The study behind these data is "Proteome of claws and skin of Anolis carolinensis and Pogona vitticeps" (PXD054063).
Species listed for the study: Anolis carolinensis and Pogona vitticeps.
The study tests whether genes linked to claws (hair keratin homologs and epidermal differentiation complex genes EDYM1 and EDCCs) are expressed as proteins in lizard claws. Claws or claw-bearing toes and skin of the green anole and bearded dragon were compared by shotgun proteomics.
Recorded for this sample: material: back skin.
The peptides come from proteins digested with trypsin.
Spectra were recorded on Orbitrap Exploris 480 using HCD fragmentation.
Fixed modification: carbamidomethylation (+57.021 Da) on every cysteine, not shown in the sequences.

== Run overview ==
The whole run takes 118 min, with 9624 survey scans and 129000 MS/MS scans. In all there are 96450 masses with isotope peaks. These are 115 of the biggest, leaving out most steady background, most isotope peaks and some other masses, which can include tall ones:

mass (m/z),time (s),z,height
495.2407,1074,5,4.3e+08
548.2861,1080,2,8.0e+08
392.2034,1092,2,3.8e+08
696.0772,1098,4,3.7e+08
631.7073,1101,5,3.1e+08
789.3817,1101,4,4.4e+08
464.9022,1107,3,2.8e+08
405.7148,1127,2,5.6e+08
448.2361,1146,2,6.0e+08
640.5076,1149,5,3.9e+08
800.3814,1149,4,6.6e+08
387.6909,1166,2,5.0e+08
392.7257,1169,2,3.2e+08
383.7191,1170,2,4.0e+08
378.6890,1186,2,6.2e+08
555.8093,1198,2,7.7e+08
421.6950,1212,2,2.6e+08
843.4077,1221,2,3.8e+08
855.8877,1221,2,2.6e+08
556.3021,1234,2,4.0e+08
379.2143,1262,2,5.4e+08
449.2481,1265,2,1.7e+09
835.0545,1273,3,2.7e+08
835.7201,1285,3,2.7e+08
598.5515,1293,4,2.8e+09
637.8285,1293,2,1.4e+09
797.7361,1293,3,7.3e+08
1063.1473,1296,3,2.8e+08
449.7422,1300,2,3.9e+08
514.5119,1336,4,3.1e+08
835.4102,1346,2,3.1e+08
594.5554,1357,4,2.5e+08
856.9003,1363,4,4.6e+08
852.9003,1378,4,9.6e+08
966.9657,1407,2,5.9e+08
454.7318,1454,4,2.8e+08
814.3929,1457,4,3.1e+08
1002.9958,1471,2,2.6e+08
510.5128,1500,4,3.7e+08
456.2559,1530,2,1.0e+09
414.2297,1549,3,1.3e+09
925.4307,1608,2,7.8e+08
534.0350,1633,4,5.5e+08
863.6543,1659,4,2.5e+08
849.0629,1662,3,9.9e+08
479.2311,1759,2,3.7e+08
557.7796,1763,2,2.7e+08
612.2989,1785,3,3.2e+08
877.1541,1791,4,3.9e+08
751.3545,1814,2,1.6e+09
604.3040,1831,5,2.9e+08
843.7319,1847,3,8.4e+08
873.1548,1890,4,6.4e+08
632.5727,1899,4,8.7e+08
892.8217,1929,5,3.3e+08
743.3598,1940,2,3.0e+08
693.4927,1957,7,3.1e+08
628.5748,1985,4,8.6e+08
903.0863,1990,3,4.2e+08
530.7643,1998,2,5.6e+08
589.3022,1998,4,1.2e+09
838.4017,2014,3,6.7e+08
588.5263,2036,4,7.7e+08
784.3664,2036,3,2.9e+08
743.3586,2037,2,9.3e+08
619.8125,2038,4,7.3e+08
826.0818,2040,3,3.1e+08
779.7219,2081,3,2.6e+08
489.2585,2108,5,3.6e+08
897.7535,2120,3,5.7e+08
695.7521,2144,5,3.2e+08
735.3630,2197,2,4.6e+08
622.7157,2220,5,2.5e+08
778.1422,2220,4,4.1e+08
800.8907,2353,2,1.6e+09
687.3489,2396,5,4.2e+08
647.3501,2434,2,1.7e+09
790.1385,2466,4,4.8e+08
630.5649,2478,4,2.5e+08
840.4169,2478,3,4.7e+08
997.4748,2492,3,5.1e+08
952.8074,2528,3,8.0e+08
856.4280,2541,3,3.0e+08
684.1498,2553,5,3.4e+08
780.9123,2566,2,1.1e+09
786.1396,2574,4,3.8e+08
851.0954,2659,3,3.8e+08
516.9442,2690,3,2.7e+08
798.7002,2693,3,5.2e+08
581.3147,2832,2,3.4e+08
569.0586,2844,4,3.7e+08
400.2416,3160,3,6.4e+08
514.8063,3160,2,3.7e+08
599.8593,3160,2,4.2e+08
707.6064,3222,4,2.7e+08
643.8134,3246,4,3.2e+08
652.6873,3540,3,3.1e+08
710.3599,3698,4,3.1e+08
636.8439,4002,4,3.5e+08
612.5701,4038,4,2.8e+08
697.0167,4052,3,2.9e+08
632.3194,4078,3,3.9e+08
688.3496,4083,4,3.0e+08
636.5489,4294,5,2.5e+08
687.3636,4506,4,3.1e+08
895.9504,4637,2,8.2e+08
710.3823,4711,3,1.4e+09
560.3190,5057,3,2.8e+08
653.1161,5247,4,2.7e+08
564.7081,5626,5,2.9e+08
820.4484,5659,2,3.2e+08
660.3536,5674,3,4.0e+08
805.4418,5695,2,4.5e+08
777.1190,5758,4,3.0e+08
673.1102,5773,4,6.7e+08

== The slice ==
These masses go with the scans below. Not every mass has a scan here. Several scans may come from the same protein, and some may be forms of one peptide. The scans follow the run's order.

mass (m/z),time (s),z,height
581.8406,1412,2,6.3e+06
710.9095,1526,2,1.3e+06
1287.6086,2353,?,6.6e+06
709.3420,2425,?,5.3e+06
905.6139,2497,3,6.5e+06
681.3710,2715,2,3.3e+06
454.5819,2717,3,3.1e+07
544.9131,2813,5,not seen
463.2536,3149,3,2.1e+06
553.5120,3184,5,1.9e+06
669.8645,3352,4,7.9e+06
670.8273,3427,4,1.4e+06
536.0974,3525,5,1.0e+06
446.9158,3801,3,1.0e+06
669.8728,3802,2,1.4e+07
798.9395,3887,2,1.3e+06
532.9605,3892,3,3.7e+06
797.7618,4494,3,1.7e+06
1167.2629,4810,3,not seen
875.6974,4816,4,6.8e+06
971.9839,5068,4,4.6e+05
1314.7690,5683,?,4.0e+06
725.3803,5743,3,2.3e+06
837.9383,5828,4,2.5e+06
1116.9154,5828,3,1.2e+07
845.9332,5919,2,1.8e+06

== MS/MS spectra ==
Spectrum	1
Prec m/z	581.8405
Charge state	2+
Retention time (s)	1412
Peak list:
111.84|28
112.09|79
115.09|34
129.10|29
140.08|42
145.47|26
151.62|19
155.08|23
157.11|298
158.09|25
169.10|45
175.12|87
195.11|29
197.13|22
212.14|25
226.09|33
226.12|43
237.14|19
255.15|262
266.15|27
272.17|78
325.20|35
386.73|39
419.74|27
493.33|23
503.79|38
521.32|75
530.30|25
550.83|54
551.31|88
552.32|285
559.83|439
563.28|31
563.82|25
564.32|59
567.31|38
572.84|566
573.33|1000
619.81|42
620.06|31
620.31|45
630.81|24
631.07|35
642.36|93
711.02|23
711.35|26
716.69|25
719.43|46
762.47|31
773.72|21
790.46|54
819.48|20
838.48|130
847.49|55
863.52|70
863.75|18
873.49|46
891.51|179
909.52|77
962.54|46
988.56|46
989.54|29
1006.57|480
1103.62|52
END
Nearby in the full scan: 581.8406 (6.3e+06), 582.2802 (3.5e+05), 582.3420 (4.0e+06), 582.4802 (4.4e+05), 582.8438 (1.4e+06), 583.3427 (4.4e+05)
Assignment: RPAPVPTATPR
Estimated confidence: 99%
From: LIM domain-binding protein 3 isoform X5 (LDB3, A0A6J0UQT4)
Peak assignments: [(175.12, "y1"), (272.17, "y2"), (642.36, "y6"), (838.48, "y8"), (419.74, "y8²⁺"), (909.52, "y9"), (1006.57, "y10"), (503.79, "y10²⁺"), (325.20, "b3"), (521.32, "b5"), (719.43, "b7"), (790.46, "b8"), (891.51, "b9"), (988.56, "b10"), (157.11, "y1-H2O"), (158.09, "y1-NH3"), (255.15, "y2-NH3"), (989.54, "y10-NH3"), (237.14, "b2-NH3"), (386.73, "b8-H2O²⁺"), (873.49, "b9-H2O"), (493.33, "a5"), (762.47, "a8"), (863.52, "a9"), (572.84, "precursor-H2O²⁺"), (573.33, "precursor-NH3²⁺"), (169.10, "int. PA"), (197.13, "int. PV"), (266.15, "int. PAP"), (567.31, "int. PVPTAT"), (112.09, "R-NH3 immonium")]

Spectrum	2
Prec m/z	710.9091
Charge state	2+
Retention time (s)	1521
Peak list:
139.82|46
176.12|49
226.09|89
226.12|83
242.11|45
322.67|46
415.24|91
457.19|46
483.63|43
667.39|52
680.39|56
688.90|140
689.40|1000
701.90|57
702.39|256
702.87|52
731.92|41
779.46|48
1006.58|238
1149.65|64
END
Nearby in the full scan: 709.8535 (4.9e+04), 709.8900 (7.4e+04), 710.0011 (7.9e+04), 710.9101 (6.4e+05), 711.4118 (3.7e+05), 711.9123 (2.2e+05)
Assignment: SK(+43.01)RPAPVPTATPR
Estimated confidence: 35%
Other candidates: something unlisted (prob. 65%)
From: LIM domain-binding protein 3 isoform X5 (LDB3, A0A6J0UQT4), if the peptide is right
Peak assignments: [(1006.58, "y10"), (667.39, "y12²⁺"), (415.24, "b3"), (680.39, "b6"), (779.46, "b7"), (1149.65, "b11"), (242.11, "b2-NH3"), (701.90, "precursor-H2O²⁺"), (702.39, "precursor-NH3²⁺")]

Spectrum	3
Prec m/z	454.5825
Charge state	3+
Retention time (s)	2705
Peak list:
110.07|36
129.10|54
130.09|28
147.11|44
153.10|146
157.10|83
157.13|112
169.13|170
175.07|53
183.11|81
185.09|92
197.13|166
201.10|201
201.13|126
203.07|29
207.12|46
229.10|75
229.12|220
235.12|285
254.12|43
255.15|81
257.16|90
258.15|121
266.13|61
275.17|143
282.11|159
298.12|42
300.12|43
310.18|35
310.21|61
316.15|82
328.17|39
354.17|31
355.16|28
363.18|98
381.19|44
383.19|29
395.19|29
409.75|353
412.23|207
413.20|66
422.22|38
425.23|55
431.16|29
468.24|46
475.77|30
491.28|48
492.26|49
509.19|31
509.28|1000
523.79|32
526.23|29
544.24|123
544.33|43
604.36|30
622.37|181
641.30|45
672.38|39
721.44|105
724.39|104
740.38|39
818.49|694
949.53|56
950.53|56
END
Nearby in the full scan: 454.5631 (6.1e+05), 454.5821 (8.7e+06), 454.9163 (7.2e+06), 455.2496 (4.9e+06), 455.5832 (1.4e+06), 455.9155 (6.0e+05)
Assignment: IDSPMPVIPHQK
Estimated confidence: 99%
From: LIM domain-binding protein 3 isoform X5 (LDB3, A0A6J0UQT4)
Peak assignments: [(147.11, "y1"), (275.17, "y2"), (412.23, "y3"), (509.28, "y4"), (255.15, "y4²⁺"), (622.37, "y5"), (721.44, "y6"), (818.49, "y7"), (409.75, "y7²⁺"), (949.53, "y8"), (523.79, "y9²⁺"), (316.15, "b3"), (413.20, "b4"), (544.24, "b5"), (641.30, "b6"), (129.10, "y1-H2O"), (130.09, "y1-NH3"), (257.16, "y2-H2O"), (258.15, "y2-NH3"), (491.28, "y4-H2O"), (492.26, "y4-NH3"), (395.19, "b4-H2O"), (526.23, "b5-H2O"), (201.13, "a2"), (157.10, "int. SP-CO"), (169.13, "int. PV-CO"), (175.07, "int. DS-CO"), (185.09, "int. SP"), (197.13, "int. PV"), (203.07, "int. DS"), (207.12, "int. PH-CO"), (235.12, "int. PH"), (266.13, "int. HQ"), (282.11, "int. DSP-H2O"), (300.12, "int. DSP"), (310.21, "int. PVI"), (328.17, "int. MPV"), (363.18, "int. PHQ"), (431.16, "int. DSPM"), (544.33, "int. PVIPH"), (110.07, "H immonium")]

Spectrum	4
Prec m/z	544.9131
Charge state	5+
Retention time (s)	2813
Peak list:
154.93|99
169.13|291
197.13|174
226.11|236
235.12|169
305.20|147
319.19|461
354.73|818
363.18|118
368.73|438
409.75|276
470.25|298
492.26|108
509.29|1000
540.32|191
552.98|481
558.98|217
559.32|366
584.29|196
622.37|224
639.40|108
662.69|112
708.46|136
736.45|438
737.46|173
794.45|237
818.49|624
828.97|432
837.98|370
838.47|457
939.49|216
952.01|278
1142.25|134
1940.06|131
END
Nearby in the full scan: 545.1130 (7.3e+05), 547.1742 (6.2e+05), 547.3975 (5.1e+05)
Against scan 3, this peptide measures about 1358.80 Da heavier. Recurring here: scan 3's y4, y5, y7 and y7²⁺.
Assignment: SKRPAPVPTATPRIDSPMPVIPHQK
Estimated confidence: 90%
From: LIM domain-binding protein 3 isoform X5 (LDB3, A0A6J0UQT4)
Peak assignments: [(509.29, "y4"), (622.37, "y5"), (818.49, "y7"), (409.75, "y7²⁺"), (540.32, "b5"), (319.19, "b6²⁺"), (736.45, "b7"), (368.73, "b7²⁺"), (794.45, "b15²⁺"), (837.98, "b16²⁺"), (558.98, "b16³⁺"), (952.01, "b18²⁺"), (492.26, "y4-NH3"), (828.97, "b16-H2O²⁺"), (169.13, "int. PV-CO"), (197.13, "int. PV"), (235.12, "int. PH"), (363.18, "int. PHQ"), (559.32, "b16³⁺ isotope")]

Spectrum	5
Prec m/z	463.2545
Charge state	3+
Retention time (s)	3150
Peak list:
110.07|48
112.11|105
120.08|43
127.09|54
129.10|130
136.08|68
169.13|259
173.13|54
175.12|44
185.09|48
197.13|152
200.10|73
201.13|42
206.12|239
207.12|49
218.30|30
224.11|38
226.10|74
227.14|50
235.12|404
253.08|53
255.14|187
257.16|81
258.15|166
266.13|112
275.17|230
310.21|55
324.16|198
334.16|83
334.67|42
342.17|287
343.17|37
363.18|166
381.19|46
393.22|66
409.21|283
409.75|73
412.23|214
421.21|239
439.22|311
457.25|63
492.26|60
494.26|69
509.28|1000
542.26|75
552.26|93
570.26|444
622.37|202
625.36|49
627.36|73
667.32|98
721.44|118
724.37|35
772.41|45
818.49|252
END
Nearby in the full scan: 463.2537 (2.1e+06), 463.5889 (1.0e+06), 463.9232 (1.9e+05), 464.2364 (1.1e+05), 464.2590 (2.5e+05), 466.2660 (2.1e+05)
Relative to scan 3, the neutral mass is about 26.02 Da heavier. The peaks in common include scan 3's y2, y3, y4, y5, y6, y7 and y7²⁺. Moved by the same mass: scan 3's b3 to 342.17, b4 to 439.22, b5 to 570.26, b6 to 667.32.
Assignment: (+26.02)-IDSPMPVIPHQK
Estimated confidence: 90%
From: LIM domain-binding protein 3 isoform X5 (LDB3, A0A6J0UQT4)
Peak assignments: [(275.17, "y2"), (412.23, "y3"), (509.28, "y4"), (622.37, "y5"), (721.44, "y6"), (818.49, "y7"), (409.75, "y7²⁺"), (342.17, "b3"), (439.22, "b4"), (570.26, "b5"), (667.32, "b6"), (129.10, "y1-H2O"), (257.16, "y2-H2O"), (258.15, "y2-NH3"), (492.26, "y4-NH3"), (324.16, "b3-H2O"), (421.21, "b4-H2O"), (552.26, "b5-H2O"), (112.11, "a1"), (227.14, "a2"), (457.25, "precursor-H2O³⁺"), (169.13, "int. PV-CO"), (185.09, "int. SP"), (197.13, "int. PV"), (207.12, "int. PH-CO"), (235.12, "int. PH"), (266.13, "int. HQ"), (310.21, "int. PVI"), (363.18, "int. PHQ"), (110.07, "H immonium")]

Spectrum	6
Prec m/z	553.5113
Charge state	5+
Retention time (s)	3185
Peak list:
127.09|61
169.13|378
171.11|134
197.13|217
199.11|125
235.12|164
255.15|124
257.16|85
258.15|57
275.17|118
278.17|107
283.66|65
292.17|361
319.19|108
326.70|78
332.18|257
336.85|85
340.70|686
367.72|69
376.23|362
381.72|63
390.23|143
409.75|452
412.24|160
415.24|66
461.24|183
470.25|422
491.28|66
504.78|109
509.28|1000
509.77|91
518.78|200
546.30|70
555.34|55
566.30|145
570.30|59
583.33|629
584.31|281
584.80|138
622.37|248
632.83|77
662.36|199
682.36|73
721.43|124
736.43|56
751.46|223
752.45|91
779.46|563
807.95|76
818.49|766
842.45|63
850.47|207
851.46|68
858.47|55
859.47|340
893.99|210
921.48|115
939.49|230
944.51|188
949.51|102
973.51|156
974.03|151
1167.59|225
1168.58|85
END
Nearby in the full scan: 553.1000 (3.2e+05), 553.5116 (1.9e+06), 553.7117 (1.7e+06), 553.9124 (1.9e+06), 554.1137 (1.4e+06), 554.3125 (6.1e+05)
Against scan 4, the neutral mass is about 42.99 Da heavier. Shared peaks include that scan's y4, y5, y7 and y7²⁺. Shifted by that mass, divided by the ion's charge: that scan's b6²⁺ to 340.70, b7 to 779.46, b7²⁺ to 390.23, b16²⁺ to 859.47, b18²⁺ to 973.51.
Assignment: (+43.01)-SKRPAPVPTATPRIDSPMPVIPHQK
Estimated confidence: 75%
Other candidates: SK(+43.01)RPAPVPTATPRIDSPMPVIPHQK (prob. 15%)
Positional isomers that this scan does not fully resolve.
From: LIM domain-binding protein 3 isoform X5 (LDB3, A0A6J0UQT4)
Peak assignments, taking the likeliest candidate: [(275.17, "y2"), (412.24, "y3"), (509.28, "y4"), (255.15, "y4²⁺"), (622.37, "y5"), (818.49, "y7"), (409.75, "y7²⁺"), (807.95, "y14²⁺"), (858.47, "y15²⁺"), (893.99, "y16²⁺"), (944.51, "y17²⁺"), (662.36, "y18³⁺"), (415.24, "b3"), (583.33, "b5"), (292.17, "b5²⁺"), (340.70, "b6²⁺"), (779.46, "b7"), (390.23, "b7²⁺"), (859.47, "b16²⁺"), (973.51, "b18²⁺"), (257.16, "y2-H2O"), (258.15, "y2-NH3"), (491.28, "y4-H2O"), (566.30, "b5-NH3"), (283.66, "b5-NH3²⁺"), (332.18, "b6-NH3²⁺"), (381.72, "b7-NH3²⁺"), (850.47, "b16-H2O²⁺"), (555.34, "a5"), (751.46, "a7"), (169.13, "int. PV-CO"), (171.11, "int. PT-CO"), (197.13, "int. PV"), (199.11, "int. PT"), (235.12, "int. PH")]

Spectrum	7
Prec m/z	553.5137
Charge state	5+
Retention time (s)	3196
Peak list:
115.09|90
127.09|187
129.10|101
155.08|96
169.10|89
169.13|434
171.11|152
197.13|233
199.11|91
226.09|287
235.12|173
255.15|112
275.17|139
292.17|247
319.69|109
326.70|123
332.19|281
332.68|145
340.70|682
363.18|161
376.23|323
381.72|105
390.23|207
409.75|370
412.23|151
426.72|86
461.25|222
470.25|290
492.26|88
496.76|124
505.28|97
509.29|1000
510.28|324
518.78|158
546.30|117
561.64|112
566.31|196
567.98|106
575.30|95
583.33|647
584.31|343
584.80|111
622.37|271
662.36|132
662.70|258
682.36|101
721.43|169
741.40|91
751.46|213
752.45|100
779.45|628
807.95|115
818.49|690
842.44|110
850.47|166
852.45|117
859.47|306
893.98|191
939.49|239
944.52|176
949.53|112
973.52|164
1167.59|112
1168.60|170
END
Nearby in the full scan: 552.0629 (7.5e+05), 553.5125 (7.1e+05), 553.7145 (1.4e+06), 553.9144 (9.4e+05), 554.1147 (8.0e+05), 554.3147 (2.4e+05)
Against scan 4, this peptide measures about 43.00 Da heavier. Recurring here: that scan's y4, y5, y7 and y7²⁺. Shifted by that mass, divided by the ion's charge: scan 4's b5 to 583.33, b6²⁺ to 340.70, b7 to 779.45, b7²⁺ to 390.23, b16²⁺ to 859.47.
Assignment: (+43.01)-SKRPAPVPTATPRIDSPMPVIPHQK
Estimated confidence: 55%
Other candidates: SK(+43.01)RPAPVPTATPRIDSPMPVIPHQK (prob. 35%)
Positional isomers that this scan does not fully resolve.
From: LIM domain-binding protein 3 isoform X5 (LDB3, A0A6J0UQT4)
Peak assignments, taking the likeliest candidate: [(275.17, "y2"), (412.23, "y3"), (509.29, "y4"), (255.15, "y4²⁺"), (622.37, "y5"), (721.43, "y6"), (818.49, "y7"), (409.75, "y7²⁺"), (949.53, "y8"), (807.95, "y14²⁺"), (893.98, "y16²⁺"), (944.52, "y17²⁺"), (662.36, "y18³⁺"), (583.33, "b5"), (292.17, "b5²⁺"), (340.70, "b6²⁺"), (779.45, "b7"), (390.23, "b7²⁺"), (859.47, "b16²⁺"), (973.52, "b18²⁺"), (129.10, "y1-H2O"), (492.26, "y4-NH3"), (566.31, "b5-NH3"), (332.19, "b6-NH3²⁺"), (381.72, "b7-NH3²⁺"), (850.47, "b16-H2O²⁺"), (751.46, "a7"), (169.10, "int. PA"), (169.13, "int. PV-CO"), (171.11, "int. PT-CO"), (197.13, "int. PV"), (199.11, "int. PT"), (235.12, "int. PH"), (363.18, "int. PHQ"), (662.70, "y18³⁺ isotope")]

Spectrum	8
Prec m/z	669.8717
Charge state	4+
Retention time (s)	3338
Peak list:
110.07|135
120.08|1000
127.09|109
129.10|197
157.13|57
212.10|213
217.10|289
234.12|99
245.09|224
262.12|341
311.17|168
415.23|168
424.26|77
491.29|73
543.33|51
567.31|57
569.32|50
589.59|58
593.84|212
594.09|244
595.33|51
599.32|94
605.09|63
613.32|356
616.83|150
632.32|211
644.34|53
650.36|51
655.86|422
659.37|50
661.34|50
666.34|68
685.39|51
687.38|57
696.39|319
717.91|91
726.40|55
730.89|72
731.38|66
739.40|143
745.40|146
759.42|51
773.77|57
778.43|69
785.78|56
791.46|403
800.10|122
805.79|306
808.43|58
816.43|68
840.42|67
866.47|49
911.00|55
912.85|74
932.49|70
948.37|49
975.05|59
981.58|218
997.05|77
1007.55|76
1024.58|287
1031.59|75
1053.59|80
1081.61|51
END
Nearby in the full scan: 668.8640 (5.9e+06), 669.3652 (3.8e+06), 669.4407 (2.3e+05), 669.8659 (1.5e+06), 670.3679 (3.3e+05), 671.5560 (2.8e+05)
Assignment: unassigned

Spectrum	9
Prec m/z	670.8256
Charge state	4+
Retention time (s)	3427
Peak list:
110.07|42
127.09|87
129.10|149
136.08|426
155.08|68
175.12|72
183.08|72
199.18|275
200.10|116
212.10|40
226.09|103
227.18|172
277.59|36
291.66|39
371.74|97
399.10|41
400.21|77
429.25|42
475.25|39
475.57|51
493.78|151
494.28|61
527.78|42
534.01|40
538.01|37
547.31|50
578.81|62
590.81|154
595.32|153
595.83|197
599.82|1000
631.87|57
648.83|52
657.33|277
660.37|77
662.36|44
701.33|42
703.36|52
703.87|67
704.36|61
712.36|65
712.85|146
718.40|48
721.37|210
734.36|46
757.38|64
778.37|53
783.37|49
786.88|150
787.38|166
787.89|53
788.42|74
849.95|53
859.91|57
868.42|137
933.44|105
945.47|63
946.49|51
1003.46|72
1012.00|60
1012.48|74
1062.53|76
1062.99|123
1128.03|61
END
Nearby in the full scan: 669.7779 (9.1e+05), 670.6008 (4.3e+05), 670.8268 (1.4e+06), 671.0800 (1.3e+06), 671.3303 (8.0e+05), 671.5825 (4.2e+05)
Assignment: ILAQMTGTEYMQDPDEDALRRAR
Estimated confidence: 99%
From: a variant or close relative of LIM domain-binding protein 3 isoform X5 (LDB3, A0A6J0UQT4)
Peak assignments: [(175.12, "y1"), (371.74, "y6²⁺"), (429.25, "y7²⁺"), (493.78, "y8²⁺"), (599.82, "y10²⁺"), (400.21, "y10³⁺"), (657.33, "y11²⁺"), (721.37, "y12²⁺"), (786.88, "y13²⁺"), (868.42, "y14²⁺"), (1128.03, "y19²⁺"), (227.18, "b2"), (945.47, "b9"), (590.81, "y10-H2O²⁺"), (648.83, "y11-NH3²⁺"), (712.36, "y12-H2O²⁺"), (712.85, "y12-NH3²⁺"), (778.37, "y13-NH3²⁺"), (859.91, "y14-NH3²⁺"), (1003.46, "y17-NH3²⁺"), (199.18, "a2"), (200.10, "int. AQ"), (136.08, "Y immonium"), (787.38, "y13²⁺ isotope")]

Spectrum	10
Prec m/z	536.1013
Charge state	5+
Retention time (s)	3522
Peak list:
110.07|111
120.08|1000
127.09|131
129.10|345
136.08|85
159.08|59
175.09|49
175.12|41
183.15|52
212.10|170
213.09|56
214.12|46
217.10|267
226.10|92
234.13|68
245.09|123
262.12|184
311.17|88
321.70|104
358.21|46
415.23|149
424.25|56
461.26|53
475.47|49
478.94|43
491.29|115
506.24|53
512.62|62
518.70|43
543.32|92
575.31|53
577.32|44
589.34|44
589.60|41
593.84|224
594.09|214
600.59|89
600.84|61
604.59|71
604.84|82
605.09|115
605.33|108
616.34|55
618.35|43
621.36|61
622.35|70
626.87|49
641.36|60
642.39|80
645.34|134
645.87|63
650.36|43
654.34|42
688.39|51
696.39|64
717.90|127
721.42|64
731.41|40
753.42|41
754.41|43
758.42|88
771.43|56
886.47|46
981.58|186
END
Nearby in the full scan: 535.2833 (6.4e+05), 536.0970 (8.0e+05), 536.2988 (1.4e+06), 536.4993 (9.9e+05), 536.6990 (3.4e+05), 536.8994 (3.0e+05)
Assignment: no confident match

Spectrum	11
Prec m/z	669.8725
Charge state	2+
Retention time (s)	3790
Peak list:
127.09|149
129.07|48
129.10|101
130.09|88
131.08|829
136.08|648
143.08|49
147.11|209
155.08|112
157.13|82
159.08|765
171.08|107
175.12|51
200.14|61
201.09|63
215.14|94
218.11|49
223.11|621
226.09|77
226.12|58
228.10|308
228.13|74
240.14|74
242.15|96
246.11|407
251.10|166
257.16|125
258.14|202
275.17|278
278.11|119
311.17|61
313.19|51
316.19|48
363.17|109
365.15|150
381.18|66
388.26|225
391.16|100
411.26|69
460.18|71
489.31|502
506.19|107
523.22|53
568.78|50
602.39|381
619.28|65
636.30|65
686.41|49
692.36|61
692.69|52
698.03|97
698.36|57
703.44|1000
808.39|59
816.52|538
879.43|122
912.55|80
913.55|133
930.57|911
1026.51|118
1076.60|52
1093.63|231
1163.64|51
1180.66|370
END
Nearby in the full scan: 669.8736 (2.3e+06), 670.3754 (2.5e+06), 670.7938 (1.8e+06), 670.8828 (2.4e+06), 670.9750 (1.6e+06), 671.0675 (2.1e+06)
Assignment: SASYNLTLTLQK
Estimated confidence: 99%
From: LIM domain-binding protein 3 isoform X5 (LDB3, A0A6J0UQT4)
Peak assignments: [(147.11, "y1"), (275.17, "y2"), (388.26, "y3"), (489.31, "y4"), (602.39, "y5"), (703.44, "y6"), (816.52, "y7"), (930.57, "y8"), (1093.63, "y9"), (1180.66, "y10"), (159.08, "b2"), (246.11, "b3"), (636.30, "b6"), (129.10, "y1-H2O"), (130.09, "y1-NH3"), (257.16, "y2-H2O"), (258.14, "y2-NH3"), (686.41, "y6-NH3"), (912.55, "y8-H2O"), (1076.60, "y9-NH3"), (1163.64, "y10-NH3"), (228.10, "b3-H2O"), (391.16, "b4-H2O"), (506.19, "b5-NH3"), (131.08, "a2"), (218.11, "a3"), (200.14, "int. NL-CO"), (215.14, "int. LT"), (223.11, "int. SY-CO"), (228.13, "int. NL"), (242.15, "int. LQ"), (251.10, "int. SY"), (278.11, "int. YN"), (316.19, "int. TLT"), (365.15, "int. SYN"), (136.08, "Y immonium")]

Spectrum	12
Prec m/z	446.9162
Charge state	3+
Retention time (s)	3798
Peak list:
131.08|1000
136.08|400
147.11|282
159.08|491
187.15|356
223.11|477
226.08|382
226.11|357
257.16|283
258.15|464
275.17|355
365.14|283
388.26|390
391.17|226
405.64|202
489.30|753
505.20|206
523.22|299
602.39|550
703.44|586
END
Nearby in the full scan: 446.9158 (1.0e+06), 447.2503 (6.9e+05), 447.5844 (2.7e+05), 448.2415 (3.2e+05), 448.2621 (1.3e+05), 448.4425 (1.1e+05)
Same neutral mass as scan 11, in a different charge state and at about the same time. Recurring here: that scan's b2, y1, y2, y3, y4, y5 and y6.
Assignment: SASYNLTLTLQK
Estimated confidence: 99%
From: LIM domain-binding protein 3 isoform X5 (LDB3, A0A6J0UQT4)
Peak assignments: [(147.11, "y1"), (275.17, "y2"), (388.26, "y3"), (489.30, "y4"), (602.39, "y5"), (703.44, "y6"), (159.08, "b2"), (523.22, "b5"), (257.16, "y2-H2O"), (258.15, "y2-NH3"), (391.17, "b4-H2O"), (505.20, "b5-H2O"), (131.08, "a2"), (365.14, "int. SYN"), (136.08, "Y immonium")]

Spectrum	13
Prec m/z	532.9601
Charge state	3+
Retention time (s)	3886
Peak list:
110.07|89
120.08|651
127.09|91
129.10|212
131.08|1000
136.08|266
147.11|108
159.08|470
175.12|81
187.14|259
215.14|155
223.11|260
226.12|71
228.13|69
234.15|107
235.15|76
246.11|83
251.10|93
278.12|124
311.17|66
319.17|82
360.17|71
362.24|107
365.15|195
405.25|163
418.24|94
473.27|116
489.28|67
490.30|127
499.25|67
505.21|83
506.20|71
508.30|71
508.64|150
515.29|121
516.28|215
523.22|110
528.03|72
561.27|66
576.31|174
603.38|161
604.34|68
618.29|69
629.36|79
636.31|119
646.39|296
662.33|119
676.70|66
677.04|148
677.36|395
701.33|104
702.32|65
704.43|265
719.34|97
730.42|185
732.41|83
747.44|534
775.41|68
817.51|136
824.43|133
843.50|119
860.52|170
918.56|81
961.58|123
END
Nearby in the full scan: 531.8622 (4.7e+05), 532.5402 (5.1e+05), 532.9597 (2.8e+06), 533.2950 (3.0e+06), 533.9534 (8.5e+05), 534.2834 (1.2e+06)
Against scan 11, the neutral mass is about 258.13 Da heavier. The peaks in common include that scan's b2, b3, b6 and y1. Shifted by that mass: that scan's y3 to 646.39 (y5 here), y4 to 747.44 (y6 here), y5 to 860.52 (y7 here), y6 to 961.58 (y8 here).
Assignment: SASYNLTLTLQK(+43.01)SK
Estimated confidence: 90%
From: LIM domain-binding protein 3 isoform X5 (LDB3, A0A6J0UQT4)
Peak assignments: [(147.11, "y1"), (234.15, "y2"), (405.25, "y3"), (646.39, "y5"), (747.44, "y6"), (860.52, "y7"), (961.58, "y8"), (159.08, "b2"), (246.11, "b3"), (523.22, "b5"), (636.31, "b6"), (129.10, "y1-H2O"), (515.29, "y4-H2O"), (516.28, "y4-NH3"), (629.36, "y5-NH3"), (730.42, "y6-NH3"), (843.50, "y7-NH3"), (505.21, "b5-H2O"), (618.29, "b6-H2O"), (719.34, "b7-H2O"), (131.08, "a2"), (187.14, "int. LT-CO"), (215.14, "int. LT"), (223.11, "int. SY-CO"), (228.13, "int. NL"), (251.10, "int. SY"), (278.12, "int. YN"), (365.15, "int. SYN"), (136.08, "Y immonium")]

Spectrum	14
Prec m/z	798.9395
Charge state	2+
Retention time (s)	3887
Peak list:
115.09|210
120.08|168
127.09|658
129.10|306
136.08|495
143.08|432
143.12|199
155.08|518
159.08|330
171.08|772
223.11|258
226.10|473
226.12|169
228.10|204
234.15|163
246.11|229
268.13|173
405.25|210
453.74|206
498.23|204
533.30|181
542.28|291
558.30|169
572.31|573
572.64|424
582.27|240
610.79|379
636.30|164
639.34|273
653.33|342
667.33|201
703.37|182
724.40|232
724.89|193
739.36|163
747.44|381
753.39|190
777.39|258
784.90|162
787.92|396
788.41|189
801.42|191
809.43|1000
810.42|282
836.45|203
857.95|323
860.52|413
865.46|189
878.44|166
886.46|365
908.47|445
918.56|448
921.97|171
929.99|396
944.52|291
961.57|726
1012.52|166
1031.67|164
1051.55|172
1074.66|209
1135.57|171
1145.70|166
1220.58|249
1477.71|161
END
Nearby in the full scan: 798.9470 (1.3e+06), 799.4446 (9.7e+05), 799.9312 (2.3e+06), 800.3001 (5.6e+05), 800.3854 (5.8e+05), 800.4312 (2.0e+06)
Same neutral mass as scan 13, in a different charge state and at about the same time. Recurring here: scan 13's b2, b3, b6, y2, y3, y6, y7 and y8.
Assignment: SASYNLTLTLQK(+43.01)SK
Estimated confidence: 90%
From: LIM domain-binding protein 3 isoform X5 (LDB3, A0A6J0UQT4)
Peak assignments: [(234.15, "y2"), (405.25, "y3"), (533.30, "y4"), (747.44, "y6"), (860.52, "y7"), (961.57, "y8"), (1074.66, "y9"), (159.08, "b2"), (246.11, "b3"), (636.30, "b6"), (129.10, "y1-H2O"), (228.10, "b3-H2O"), (136.08, "Y immonium")]

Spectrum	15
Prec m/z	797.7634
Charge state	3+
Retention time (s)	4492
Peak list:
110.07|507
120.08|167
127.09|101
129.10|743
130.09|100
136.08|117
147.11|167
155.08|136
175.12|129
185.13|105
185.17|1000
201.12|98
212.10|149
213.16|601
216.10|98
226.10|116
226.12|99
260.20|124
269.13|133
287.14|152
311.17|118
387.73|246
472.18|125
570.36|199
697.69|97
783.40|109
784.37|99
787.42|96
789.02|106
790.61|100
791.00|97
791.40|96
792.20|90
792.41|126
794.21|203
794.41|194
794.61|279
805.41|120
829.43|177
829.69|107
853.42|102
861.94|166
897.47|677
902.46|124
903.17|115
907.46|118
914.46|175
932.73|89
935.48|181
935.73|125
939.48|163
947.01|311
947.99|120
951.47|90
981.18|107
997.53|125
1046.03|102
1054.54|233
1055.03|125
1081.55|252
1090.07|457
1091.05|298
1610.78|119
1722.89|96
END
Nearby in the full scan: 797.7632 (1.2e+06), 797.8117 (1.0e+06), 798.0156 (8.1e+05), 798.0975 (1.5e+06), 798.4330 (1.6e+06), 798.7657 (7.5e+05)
Assignment: VIANTVANTEYVERFNPNVLK
Estimated confidence: 90%
From: LIM domain-binding protein 3 isoform X5 (LDB3, A0A6J0UQT4)
Peak assignments: [(147.11, "y1"), (260.20, "y2"), (570.36, "y5"), (1722.89, "y14"), (861.94, "y14²⁺"), (897.47, "y15²⁺"), (947.01, "y16²⁺"), (997.53, "y17²⁺"), (1054.54, "y18²⁺"), (1090.07, "y19²⁺"), (213.16, "b2"), (129.10, "y1-H2O"), (130.09, "y1-NH3"), (1046.03, "y18-NH3²⁺"), (1081.55, "y19-NH3²⁺"), (902.46, "b16-H2O²⁺"), (951.47, "b17-NH3²⁺"), (185.17, "a2"), (185.13, "int. IA"), (201.12, "int. TV"), (212.10, "int. NP"), (216.10, "int. NT"), (269.13, "int. ANT-H2O"), (287.14, "int. ANT"), (311.17, "int. PNV"), (120.08, "F immonium"), (136.08, "Y immonium")]

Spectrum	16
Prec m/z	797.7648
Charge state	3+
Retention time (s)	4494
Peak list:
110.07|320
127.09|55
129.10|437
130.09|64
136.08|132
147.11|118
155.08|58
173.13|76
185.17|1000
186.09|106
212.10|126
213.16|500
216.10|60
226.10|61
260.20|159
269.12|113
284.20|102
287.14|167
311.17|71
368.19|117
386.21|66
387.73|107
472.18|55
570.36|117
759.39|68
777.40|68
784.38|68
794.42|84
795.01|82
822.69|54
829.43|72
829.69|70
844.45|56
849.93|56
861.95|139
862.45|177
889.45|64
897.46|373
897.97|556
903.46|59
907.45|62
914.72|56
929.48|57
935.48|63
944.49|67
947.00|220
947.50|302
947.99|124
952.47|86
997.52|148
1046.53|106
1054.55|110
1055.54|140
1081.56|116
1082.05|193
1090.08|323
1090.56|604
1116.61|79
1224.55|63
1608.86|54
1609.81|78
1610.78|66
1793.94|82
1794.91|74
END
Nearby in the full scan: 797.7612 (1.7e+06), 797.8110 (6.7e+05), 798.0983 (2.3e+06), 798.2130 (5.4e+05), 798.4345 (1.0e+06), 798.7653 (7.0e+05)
The same precursor as scan 15 and at about the same time. The peaks in common include scan 15's y2, y5, y14²⁺, y15²⁺, y16²⁺, y17²⁺, y18²⁺ and y19²⁺.
Assignment: VIANTVANTEYVERFNPNVLK
Estimated confidence: 99%
From: LIM domain-binding protein 3 isoform X5 (LDB3, A0A6J0UQT4)
Peak assignments: [(147.11, "y1"), (260.20, "y2"), (570.36, "y5"), (861.95, "y14²⁺"), (1793.94, "y15"), (897.46, "y15²⁺"), (947.00, "y16²⁺"), (997.52, "y17²⁺"), (1054.55, "y18²⁺"), (1090.08, "y19²⁺"), (213.16, "b2"), (284.20, "b3"), (129.10, "y1-H2O"), (130.09, "y1-NH3"), (1081.56, "y19-NH3²⁺"), (185.17, "a2"), (186.09, "int. AN"), (212.10, "int. NP"), (216.10, "int. NT"), (269.12, "int. ANT-H2O"), (287.14, "int. ANT"), (311.17, "int. PNV"), (386.21, "int. ANTV"), (136.08, "Y immonium"), (862.45, "y14²⁺ isotope"), (897.97, "y15²⁺ isotope"), (947.50, "y16²⁺ isotope"), (1082.05, "y19-NH3²⁺ isotope")]

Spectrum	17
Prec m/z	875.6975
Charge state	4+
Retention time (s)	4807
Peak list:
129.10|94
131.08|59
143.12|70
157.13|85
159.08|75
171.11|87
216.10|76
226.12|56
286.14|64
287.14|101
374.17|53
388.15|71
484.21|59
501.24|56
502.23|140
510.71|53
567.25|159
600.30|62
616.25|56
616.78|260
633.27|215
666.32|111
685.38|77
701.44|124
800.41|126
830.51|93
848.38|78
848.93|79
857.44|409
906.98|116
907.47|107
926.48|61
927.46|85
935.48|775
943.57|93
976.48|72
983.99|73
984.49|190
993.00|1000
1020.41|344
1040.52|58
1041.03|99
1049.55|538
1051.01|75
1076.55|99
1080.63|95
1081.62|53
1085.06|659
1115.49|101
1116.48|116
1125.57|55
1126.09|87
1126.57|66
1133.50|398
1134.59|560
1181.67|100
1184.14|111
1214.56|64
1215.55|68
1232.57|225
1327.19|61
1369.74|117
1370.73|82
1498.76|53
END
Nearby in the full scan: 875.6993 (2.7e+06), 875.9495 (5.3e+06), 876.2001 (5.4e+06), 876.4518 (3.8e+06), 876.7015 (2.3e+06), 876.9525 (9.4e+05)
Assignment: SAQSQMSQGDLVVAIDGVNTEGMTHLEAQNKIK
Estimated confidence: 90%
From: LIM domain-binding protein 3 isoform X5 (LDB3, A0A6J0UQT4)
Peak assignments: [(701.44, "y6"), (943.57, "y8"), (1080.63, "y9"), (1181.67, "y10"), (1369.74, "y12"), (685.38, "y12²⁺"), (1498.76, "y13"), (800.41, "y14²⁺"), (857.44, "y15²⁺"), (906.98, "y16²⁺"), (935.48, "y17²⁺"), (993.00, "y18²⁺"), (1049.55, "y19²⁺"), (1085.06, "y20²⁺"), (1134.59, "y21²⁺"), (1184.14, "y22²⁺"), (159.08, "b2"), (287.14, "b3"), (374.17, "b4"), (502.23, "b5"), (633.27, "b6"), (1020.41, "b10"), (1133.50, "b11"), (1232.57, "b12"), (129.10, "y1-H2O"), (848.93, "y15-NH3²⁺"), (926.48, "y17-H2O²⁺"), (983.99, "y18-H2O²⁺"), (984.49, "y18-NH3²⁺"), (1040.52, "y19-H2O²⁺"), (1041.03, "y19-NH3²⁺"), (1076.55, "y20-NH3²⁺"), (1125.57, "y21-H2O²⁺"), (1126.09, "y21-NH3²⁺"), (484.21, "b5-H2O"), (616.25, "b6-NH3"), (1115.49, "b11-H2O"), (1116.48, "b11-NH3"), (1214.56, "b12-H2O"), (1215.55, "b12-NH3"), (131.08, "a2"), (143.12, "int. VA-CO"), (171.11, "int. VA"), (216.10, "int. QS"), (286.14, "int. GDL"), (388.15, "int. SQGD")]

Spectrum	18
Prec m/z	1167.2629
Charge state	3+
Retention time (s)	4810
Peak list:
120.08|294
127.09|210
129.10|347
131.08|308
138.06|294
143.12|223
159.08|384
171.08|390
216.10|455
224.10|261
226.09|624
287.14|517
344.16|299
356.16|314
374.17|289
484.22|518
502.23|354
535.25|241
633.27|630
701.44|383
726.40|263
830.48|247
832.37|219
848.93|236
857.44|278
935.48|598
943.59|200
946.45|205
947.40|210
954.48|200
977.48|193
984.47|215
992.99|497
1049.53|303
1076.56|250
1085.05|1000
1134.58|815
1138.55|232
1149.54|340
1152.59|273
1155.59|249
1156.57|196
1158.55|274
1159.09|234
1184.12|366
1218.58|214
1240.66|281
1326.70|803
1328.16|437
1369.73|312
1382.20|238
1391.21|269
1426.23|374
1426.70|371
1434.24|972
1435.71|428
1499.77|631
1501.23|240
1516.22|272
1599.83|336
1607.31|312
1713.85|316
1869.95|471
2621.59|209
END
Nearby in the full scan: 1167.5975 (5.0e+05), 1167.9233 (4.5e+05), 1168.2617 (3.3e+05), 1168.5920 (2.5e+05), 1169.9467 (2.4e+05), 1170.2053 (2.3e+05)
Same neutral mass as scan 17, in a different charge state and at about the same time. The peaks in common include that scan's y12, y15²⁺, y17²⁺, y18²⁺, y19²⁺, y20²⁺, y21²⁺ and y22²⁺.
Assignment: SAQSQMSQGDLVVAIDGVNTEGMTHLEAQNKIK
Estimated confidence: 90%
From: LIM domain-binding protein 3 isoform X5 (LDB3, A0A6J0UQT4)
Peak assignments: [(701.44, "y6"), (830.48, "y7"), (1369.73, "y12"), (1599.83, "y14"), (1713.85, "y15"), (857.44, "y15²⁺"), (1869.95, "y17"), (935.48, "y17²⁺"), (992.99, "y18²⁺"), (1049.53, "y19²⁺"), (1085.05, "y20²⁺"), (1134.58, "y21²⁺"), (1184.12, "y22²⁺"), (1240.66, "y23²⁺"), (1326.70, "y25²⁺"), (1434.24, "y27²⁺"), (1499.77, "y28²⁺"), (1607.31, "y30²⁺"), (159.08, "b2"), (287.14, "b3"), (374.17, "b4"), (502.23, "b5"), (633.27, "b6"), (129.10, "y1-H2O"), (848.93, "y15-NH3²⁺"), (984.47, "y18-NH3²⁺"), (1382.20, "y26-NH3²⁺"), (356.16, "b4-H2O"), (484.22, "b5-H2O"), (131.08, "a2"), (216.10, "int. QS"), (344.16, "int. QSQ")]

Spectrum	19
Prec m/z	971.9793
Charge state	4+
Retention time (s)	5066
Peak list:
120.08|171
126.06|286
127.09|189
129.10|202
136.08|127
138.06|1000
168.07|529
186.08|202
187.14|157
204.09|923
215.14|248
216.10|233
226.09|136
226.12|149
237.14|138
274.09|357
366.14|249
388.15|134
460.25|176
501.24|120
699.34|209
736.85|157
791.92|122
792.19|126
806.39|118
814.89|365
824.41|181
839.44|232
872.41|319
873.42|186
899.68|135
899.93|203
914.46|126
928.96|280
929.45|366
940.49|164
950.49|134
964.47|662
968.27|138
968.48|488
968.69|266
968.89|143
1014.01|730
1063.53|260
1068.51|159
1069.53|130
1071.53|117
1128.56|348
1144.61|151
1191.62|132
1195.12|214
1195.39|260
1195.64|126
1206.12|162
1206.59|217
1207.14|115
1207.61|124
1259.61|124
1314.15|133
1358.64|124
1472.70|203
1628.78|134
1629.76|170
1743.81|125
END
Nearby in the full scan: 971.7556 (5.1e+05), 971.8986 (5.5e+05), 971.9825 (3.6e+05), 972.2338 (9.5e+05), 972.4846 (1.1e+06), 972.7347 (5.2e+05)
Assignment: ITPGSK(+43.01)SAQSQMSQGDLVVAIDGVNTEGMTHLEAQNK
Estimated confidence: 40%
Other candidates: something unlisted (prob. 60%)
From: LIM domain-binding protein 3 isoform X5 (LDB3, A0A6J0UQT4), if the peptide is right
Peak assignments: [(460.25, "y4"), (839.44, "y7"), (940.49, "y8"), (1071.53, "y9"), (1358.64, "y12"), (1472.70, "y13"), (736.85, "y13²⁺"), (1628.78, "y15"), (814.89, "y15²⁺"), (1743.81, "y16"), (872.41, "y16²⁺"), (928.96, "y17²⁺"), (964.47, "y18²⁺"), (1014.01, "y19²⁺"), (1063.53, "y20²⁺"), (1206.12, "y23²⁺"), (1629.76, "y31²⁺"), (215.14, "b2"), (1128.56, "b11"), (1259.61, "b12"), (129.10, "y1-H2O"), (806.39, "y15-NH3²⁺"), (187.14, "a2"), (388.15, "int. SQGD")]

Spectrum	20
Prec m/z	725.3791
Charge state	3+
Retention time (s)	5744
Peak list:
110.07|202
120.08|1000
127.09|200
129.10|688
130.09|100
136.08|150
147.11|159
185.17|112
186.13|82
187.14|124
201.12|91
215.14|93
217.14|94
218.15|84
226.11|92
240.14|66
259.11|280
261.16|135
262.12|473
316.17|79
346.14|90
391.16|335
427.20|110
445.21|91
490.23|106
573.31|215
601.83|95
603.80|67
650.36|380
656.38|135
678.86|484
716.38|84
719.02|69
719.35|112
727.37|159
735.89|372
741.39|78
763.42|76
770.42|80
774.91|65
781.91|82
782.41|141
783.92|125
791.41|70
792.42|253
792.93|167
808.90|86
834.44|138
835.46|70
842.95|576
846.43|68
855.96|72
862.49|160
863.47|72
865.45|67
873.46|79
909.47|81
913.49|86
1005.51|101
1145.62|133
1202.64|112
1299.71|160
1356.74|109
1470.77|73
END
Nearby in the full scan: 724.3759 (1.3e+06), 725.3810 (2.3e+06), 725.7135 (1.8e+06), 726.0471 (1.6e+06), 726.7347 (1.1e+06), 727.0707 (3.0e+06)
Assignment: (+42.01)-SFNVTLNGPGPWGFRLQGGK
Estimated confidence: 99%
From: LIM domain-binding protein 3 isoform X5 (LDB3, A0A6J0UQT4)
Peak assignments: [(147.11, "y1"), (261.16, "y3"), (862.49, "y8"), (1145.62, "y10"), (573.31, "y10²⁺"), (1202.64, "y11"), (601.83, "y11²⁺"), (1299.71, "y12"), (650.36, "y12²⁺"), (1356.74, "y13"), (678.86, "y13²⁺"), (1470.77, "y14"), (735.89, "y14²⁺"), (792.42, "y15²⁺"), (842.95, "y16²⁺"), (391.16, "b3"), (490.23, "b4"), (129.10, "y1-H2O"), (130.09, "y1-NH3"), (186.13, "y2-H2O"), (727.37, "y14-NH3²⁺"), (783.92, "y15-NH3²⁺"), (834.44, "y16-NH3²⁺"), (259.11, "b2-H2O"), (1005.51, "b19-H2O²⁺"), (187.14, "int. TL-CO"), (201.12, "int. VT"), (215.14, "int. TL"), (262.12, "int. FN"), (120.08, "F immonium")]

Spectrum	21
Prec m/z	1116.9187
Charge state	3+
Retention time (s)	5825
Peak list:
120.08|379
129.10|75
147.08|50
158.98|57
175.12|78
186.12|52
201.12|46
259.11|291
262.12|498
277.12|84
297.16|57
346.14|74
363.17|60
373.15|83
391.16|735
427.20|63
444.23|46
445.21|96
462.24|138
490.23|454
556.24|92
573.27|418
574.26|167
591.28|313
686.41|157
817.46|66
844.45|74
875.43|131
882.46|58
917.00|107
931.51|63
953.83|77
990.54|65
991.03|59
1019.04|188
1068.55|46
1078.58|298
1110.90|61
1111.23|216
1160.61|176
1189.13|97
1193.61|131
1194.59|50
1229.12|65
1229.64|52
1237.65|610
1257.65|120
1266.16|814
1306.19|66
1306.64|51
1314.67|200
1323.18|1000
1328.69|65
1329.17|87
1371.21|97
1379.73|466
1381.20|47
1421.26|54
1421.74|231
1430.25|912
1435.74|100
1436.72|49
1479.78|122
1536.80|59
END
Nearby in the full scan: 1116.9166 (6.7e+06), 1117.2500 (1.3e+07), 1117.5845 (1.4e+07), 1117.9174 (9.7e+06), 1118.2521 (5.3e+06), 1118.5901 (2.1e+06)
Relative to scan 20, the neutral mass is about 1174.62 Da heavier. The peaks in common include that scan's b3 and b4. Shifted by that mass, divided by the ion's charge: that scan's y10²⁺ to 1160.61 (y20²⁺ here), y11²⁺ to 1189.13 (y21²⁺ here), y12²⁺ to 1237.65 (y22²⁺ here), y13²⁺ to 1266.16 (y23²⁺ here), y14²⁺ to 1323.18 (y24²⁺ here).
Assignment: (+42.01)-SFNVTLNGPGPWGFRLQGGKDFNMPLTISR
Estimated confidence: 90%
From: LIM domain-binding protein 3 isoform X5 (LDB3, A0A6J0UQT4)
Peak assignments: [(175.12, "y1"), (817.46, "y7"), (931.51, "y8"), (1078.58, "y9"), (1193.61, "y10"), (1435.74, "y13"), (917.00, "y16²⁺"), (990.54, "y17²⁺"), (1019.04, "y18²⁺"), (1160.61, "y20²⁺"), (1189.13, "y21²⁺"), (1237.65, "y22²⁺"), (1266.16, "y23²⁺"), (1323.18, "y24²⁺"), (1379.73, "y25²⁺"), (1430.25, "y26²⁺"), (1479.78, "y27²⁺"), (1536.80, "y28²⁺"), (277.12, "b2"), (391.16, "b3"), (490.23, "b4"), (591.28, "b5"), (875.43, "b8"), (1229.12, "y22-NH3²⁺"), (1257.65, "y23-NH3²⁺"), (1314.67, "y24-NH3²⁺"), (1371.21, "y25-NH3²⁺"), (1421.74, "y26-NH3²⁺"), (259.11, "b2-H2O"), (373.15, "b3-H2O"), (573.27, "b5-H2O"), (363.17, "a3"), (462.24, "a4"), (1110.90, "precursor-H2O³⁺"), (1111.23, "precursor-NH3³⁺"), (186.12, "int. GK"), (201.12, "int. VT"), (262.12, "int. FN"), (120.08, "F immonium")]

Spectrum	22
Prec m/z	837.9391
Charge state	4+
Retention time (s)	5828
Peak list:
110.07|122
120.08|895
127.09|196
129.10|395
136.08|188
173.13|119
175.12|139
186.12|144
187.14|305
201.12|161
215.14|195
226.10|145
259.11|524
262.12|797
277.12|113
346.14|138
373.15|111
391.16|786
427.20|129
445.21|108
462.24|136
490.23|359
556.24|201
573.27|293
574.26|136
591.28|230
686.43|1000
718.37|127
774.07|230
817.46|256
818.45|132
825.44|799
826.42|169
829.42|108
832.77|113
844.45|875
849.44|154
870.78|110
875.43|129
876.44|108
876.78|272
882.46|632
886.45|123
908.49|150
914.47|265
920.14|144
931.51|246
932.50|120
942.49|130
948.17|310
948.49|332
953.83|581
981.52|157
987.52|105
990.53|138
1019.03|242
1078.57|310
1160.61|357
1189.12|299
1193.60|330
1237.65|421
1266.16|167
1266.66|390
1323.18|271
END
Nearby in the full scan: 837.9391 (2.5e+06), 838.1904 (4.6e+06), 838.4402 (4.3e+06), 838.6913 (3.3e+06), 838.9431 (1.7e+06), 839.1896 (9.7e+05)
The same neutral mass as scan 21, at another charge and at about the same time. Recurring here: scan 21's y10, y17²⁺, y18²⁺, y20²⁺, y21²⁺, y22²⁺, y23²⁺ and y24²⁺.
Assignment: (+42.01)-SFNVTLNGPGPWGFRLQGGKDFNMPLTISR
Estimated confidence: 90%
From: LIM domain-binding protein 3 isoform X5 (LDB3, A0A6J0UQT4)
Peak assignments: [(175.12, "y1"), (686.43, "y6"), (817.46, "y7"), (931.51, "y8"), (1078.57, "y9"), (1193.60, "y10"), (718.37, "y13²⁺"), (990.53, "y17²⁺"), (1019.03, "y18²⁺"), (1160.61, "y20²⁺"), (774.07, "y20³⁺"), (1189.12, "y21²⁺"), (1237.65, "y22²⁺"), (825.44, "y22³⁺"), (1266.16, "y23²⁺"), (844.45, "y23³⁺"), (1323.18, "y24²⁺"), (882.46, "y24³⁺"), (920.14, "y25³⁺"), (953.83, "y26³⁺"), (277.12, "b2"), (391.16, "b3"), (490.23, "b4"), (591.28, "b5"), (875.43, "b8"), (914.47, "y8-NH3"), (908.49, "y16-NH3²⁺"), (981.52, "y17-H2O²⁺"), (259.11, "b2-H2O"), (373.15, "b3-H2O"), (573.27, "b5-H2O"), (948.49, "b17-H2O²⁺"), (462.24, "a4"), (173.13, "int. VT-CO"), (186.12, "int. GK"), (187.14, "int. TL-CO"), (201.12, "int. VT"), (215.14, "int. TL"), (262.12, "int. FN"), (120.08, "F immonium"), (1266.66, "y23²⁺ isotope")]

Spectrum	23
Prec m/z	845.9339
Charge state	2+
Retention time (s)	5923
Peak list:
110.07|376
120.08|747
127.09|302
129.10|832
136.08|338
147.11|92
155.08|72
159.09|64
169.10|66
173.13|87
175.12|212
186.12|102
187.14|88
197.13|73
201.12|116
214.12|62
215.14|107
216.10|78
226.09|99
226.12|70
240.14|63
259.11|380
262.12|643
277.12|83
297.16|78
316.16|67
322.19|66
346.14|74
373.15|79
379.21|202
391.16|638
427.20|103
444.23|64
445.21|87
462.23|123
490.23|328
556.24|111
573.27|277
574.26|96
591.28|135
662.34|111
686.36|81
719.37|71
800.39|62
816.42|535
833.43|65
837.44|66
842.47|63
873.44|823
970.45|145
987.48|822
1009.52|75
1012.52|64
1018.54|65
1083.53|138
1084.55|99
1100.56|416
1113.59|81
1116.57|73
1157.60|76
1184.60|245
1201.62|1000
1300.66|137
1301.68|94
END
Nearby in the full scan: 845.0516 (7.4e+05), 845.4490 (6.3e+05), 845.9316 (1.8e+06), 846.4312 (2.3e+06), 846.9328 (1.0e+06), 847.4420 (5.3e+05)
Relative to scan 20, this peptide measures about 483.26 Da lighter. Shared peaks include scan 20's b3 and b4. Shifted by that mass: scan 20's y10 to 662.34 (y5 here), y11 to 719.37 (y6 here), y14 to 987.48 (y9 here).
Assignment: (+42.01)-SFNVTLNGPGPWGFR
Estimated confidence: 90%
From: LIM domain-binding protein 3 isoform X5 (LDB3, A0A6J0UQT4)
Peak assignments: [(175.12, "y1"), (322.19, "y2"), (379.21, "y3"), (662.34, "y5"), (719.37, "y6"), (816.42, "y7"), (873.44, "y8"), (987.48, "y9"), (1100.56, "y10"), (1201.62, "y11"), (277.12, "b2"), (391.16, "b3"), (490.23, "b4"), (591.28, "b5"), (970.45, "y9-NH3"), (1083.53, "y10-NH3"), (1184.60, "y11-NH3"), (259.11, "b2-H2O"), (373.15, "b3-H2O"), (573.27, "b5-H2O"), (686.36, "b6-H2O"), (800.39, "b7-H2O"), (462.23, "a4"), (127.09, "int. GP-CO"), (155.08, "int. GP"), (173.13, "int. VT-CO"), (186.12, "int. NV-CO"), (187.14, "int. TL-CO"), (197.13, "int. TL-H2O"), (201.12, "int. VT"), (214.12, "int. NV"), (215.14, "int. TL"), (262.12, "int. FN"), (120.08, "F immonium"), (159.09, "W immonium")]

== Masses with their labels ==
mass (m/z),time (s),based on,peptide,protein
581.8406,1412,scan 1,RPAPVPTATPR,LDB3
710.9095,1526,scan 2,SK(+43.01)RPAPVPTATPR (only a guess),"LDB3, if the peptide is right"
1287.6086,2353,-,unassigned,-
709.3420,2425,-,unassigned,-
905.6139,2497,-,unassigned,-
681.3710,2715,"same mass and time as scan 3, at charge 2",IDSPMPVIPHQK,LDB3
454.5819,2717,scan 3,IDSPMPVIPHQK,LDB3
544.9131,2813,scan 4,SKRPAPVPTATPRIDSPMPVIPHQK,LDB3
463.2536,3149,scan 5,(+26.02)-IDSPMPVIPHQK,LDB3
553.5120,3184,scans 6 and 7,(+43.01)-SKRPAPVPTATPRIDSPMPVIPHQK (site uncertain),LDB3
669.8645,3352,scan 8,unassigned,-
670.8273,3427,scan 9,ILAQMTGTEYMQDPDEDALRRAR,a variant or close relative of LDB3
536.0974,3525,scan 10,unassigned,-
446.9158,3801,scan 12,SASYNLTLTLQK,LDB3
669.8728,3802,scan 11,SASYNLTLTLQK,LDB3
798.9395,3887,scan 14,SASYNLTLTLQK(+43.01)SK,LDB3
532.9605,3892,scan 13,SASYNLTLTLQK(+43.01)SK,LDB3
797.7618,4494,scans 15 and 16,VIANTVANTEYVERFNPNVLK,LDB3
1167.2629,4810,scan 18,SAQSQMSQGDLVVAIDGVNTEGMTHLEAQNKIK,LDB3
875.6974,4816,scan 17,SAQSQMSQGDLVVAIDGVNTEGMTHLEAQNKIK,LDB3
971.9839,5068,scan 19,ITPGSK(+43.01)SAQSQMSQGDLVVAIDGVNTEGMTHLEAQNK (only a guess),"LDB3, if the peptide is right"
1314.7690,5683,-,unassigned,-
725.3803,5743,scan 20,(+42.01)-SFNVTLNGPGPWGFRLQGGK,LDB3
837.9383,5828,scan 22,(+42.01)-SFNVTLNGPGPWGFRLQGGKDFNMPLTISR,LDB3
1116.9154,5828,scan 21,(+42.01)-SFNVTLNGPGPWGFRLQGGKDFNMPLTISR,LDB3
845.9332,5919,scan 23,(+42.01)-SFNVTLNGPGPWGFR,LDB3

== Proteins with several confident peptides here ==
- Scans 1, 3, 4, 5, 6, 7, 9, 11, 12, 13, 14, 15, 16, 17, 18, 20, 21, 22 and 23: 11 peptides of LIM domain-binding protein 3 isoform X5 (LDB3, A0A6J0UQT4) or of its close relatives. Scans 2 and 19 may belong here too.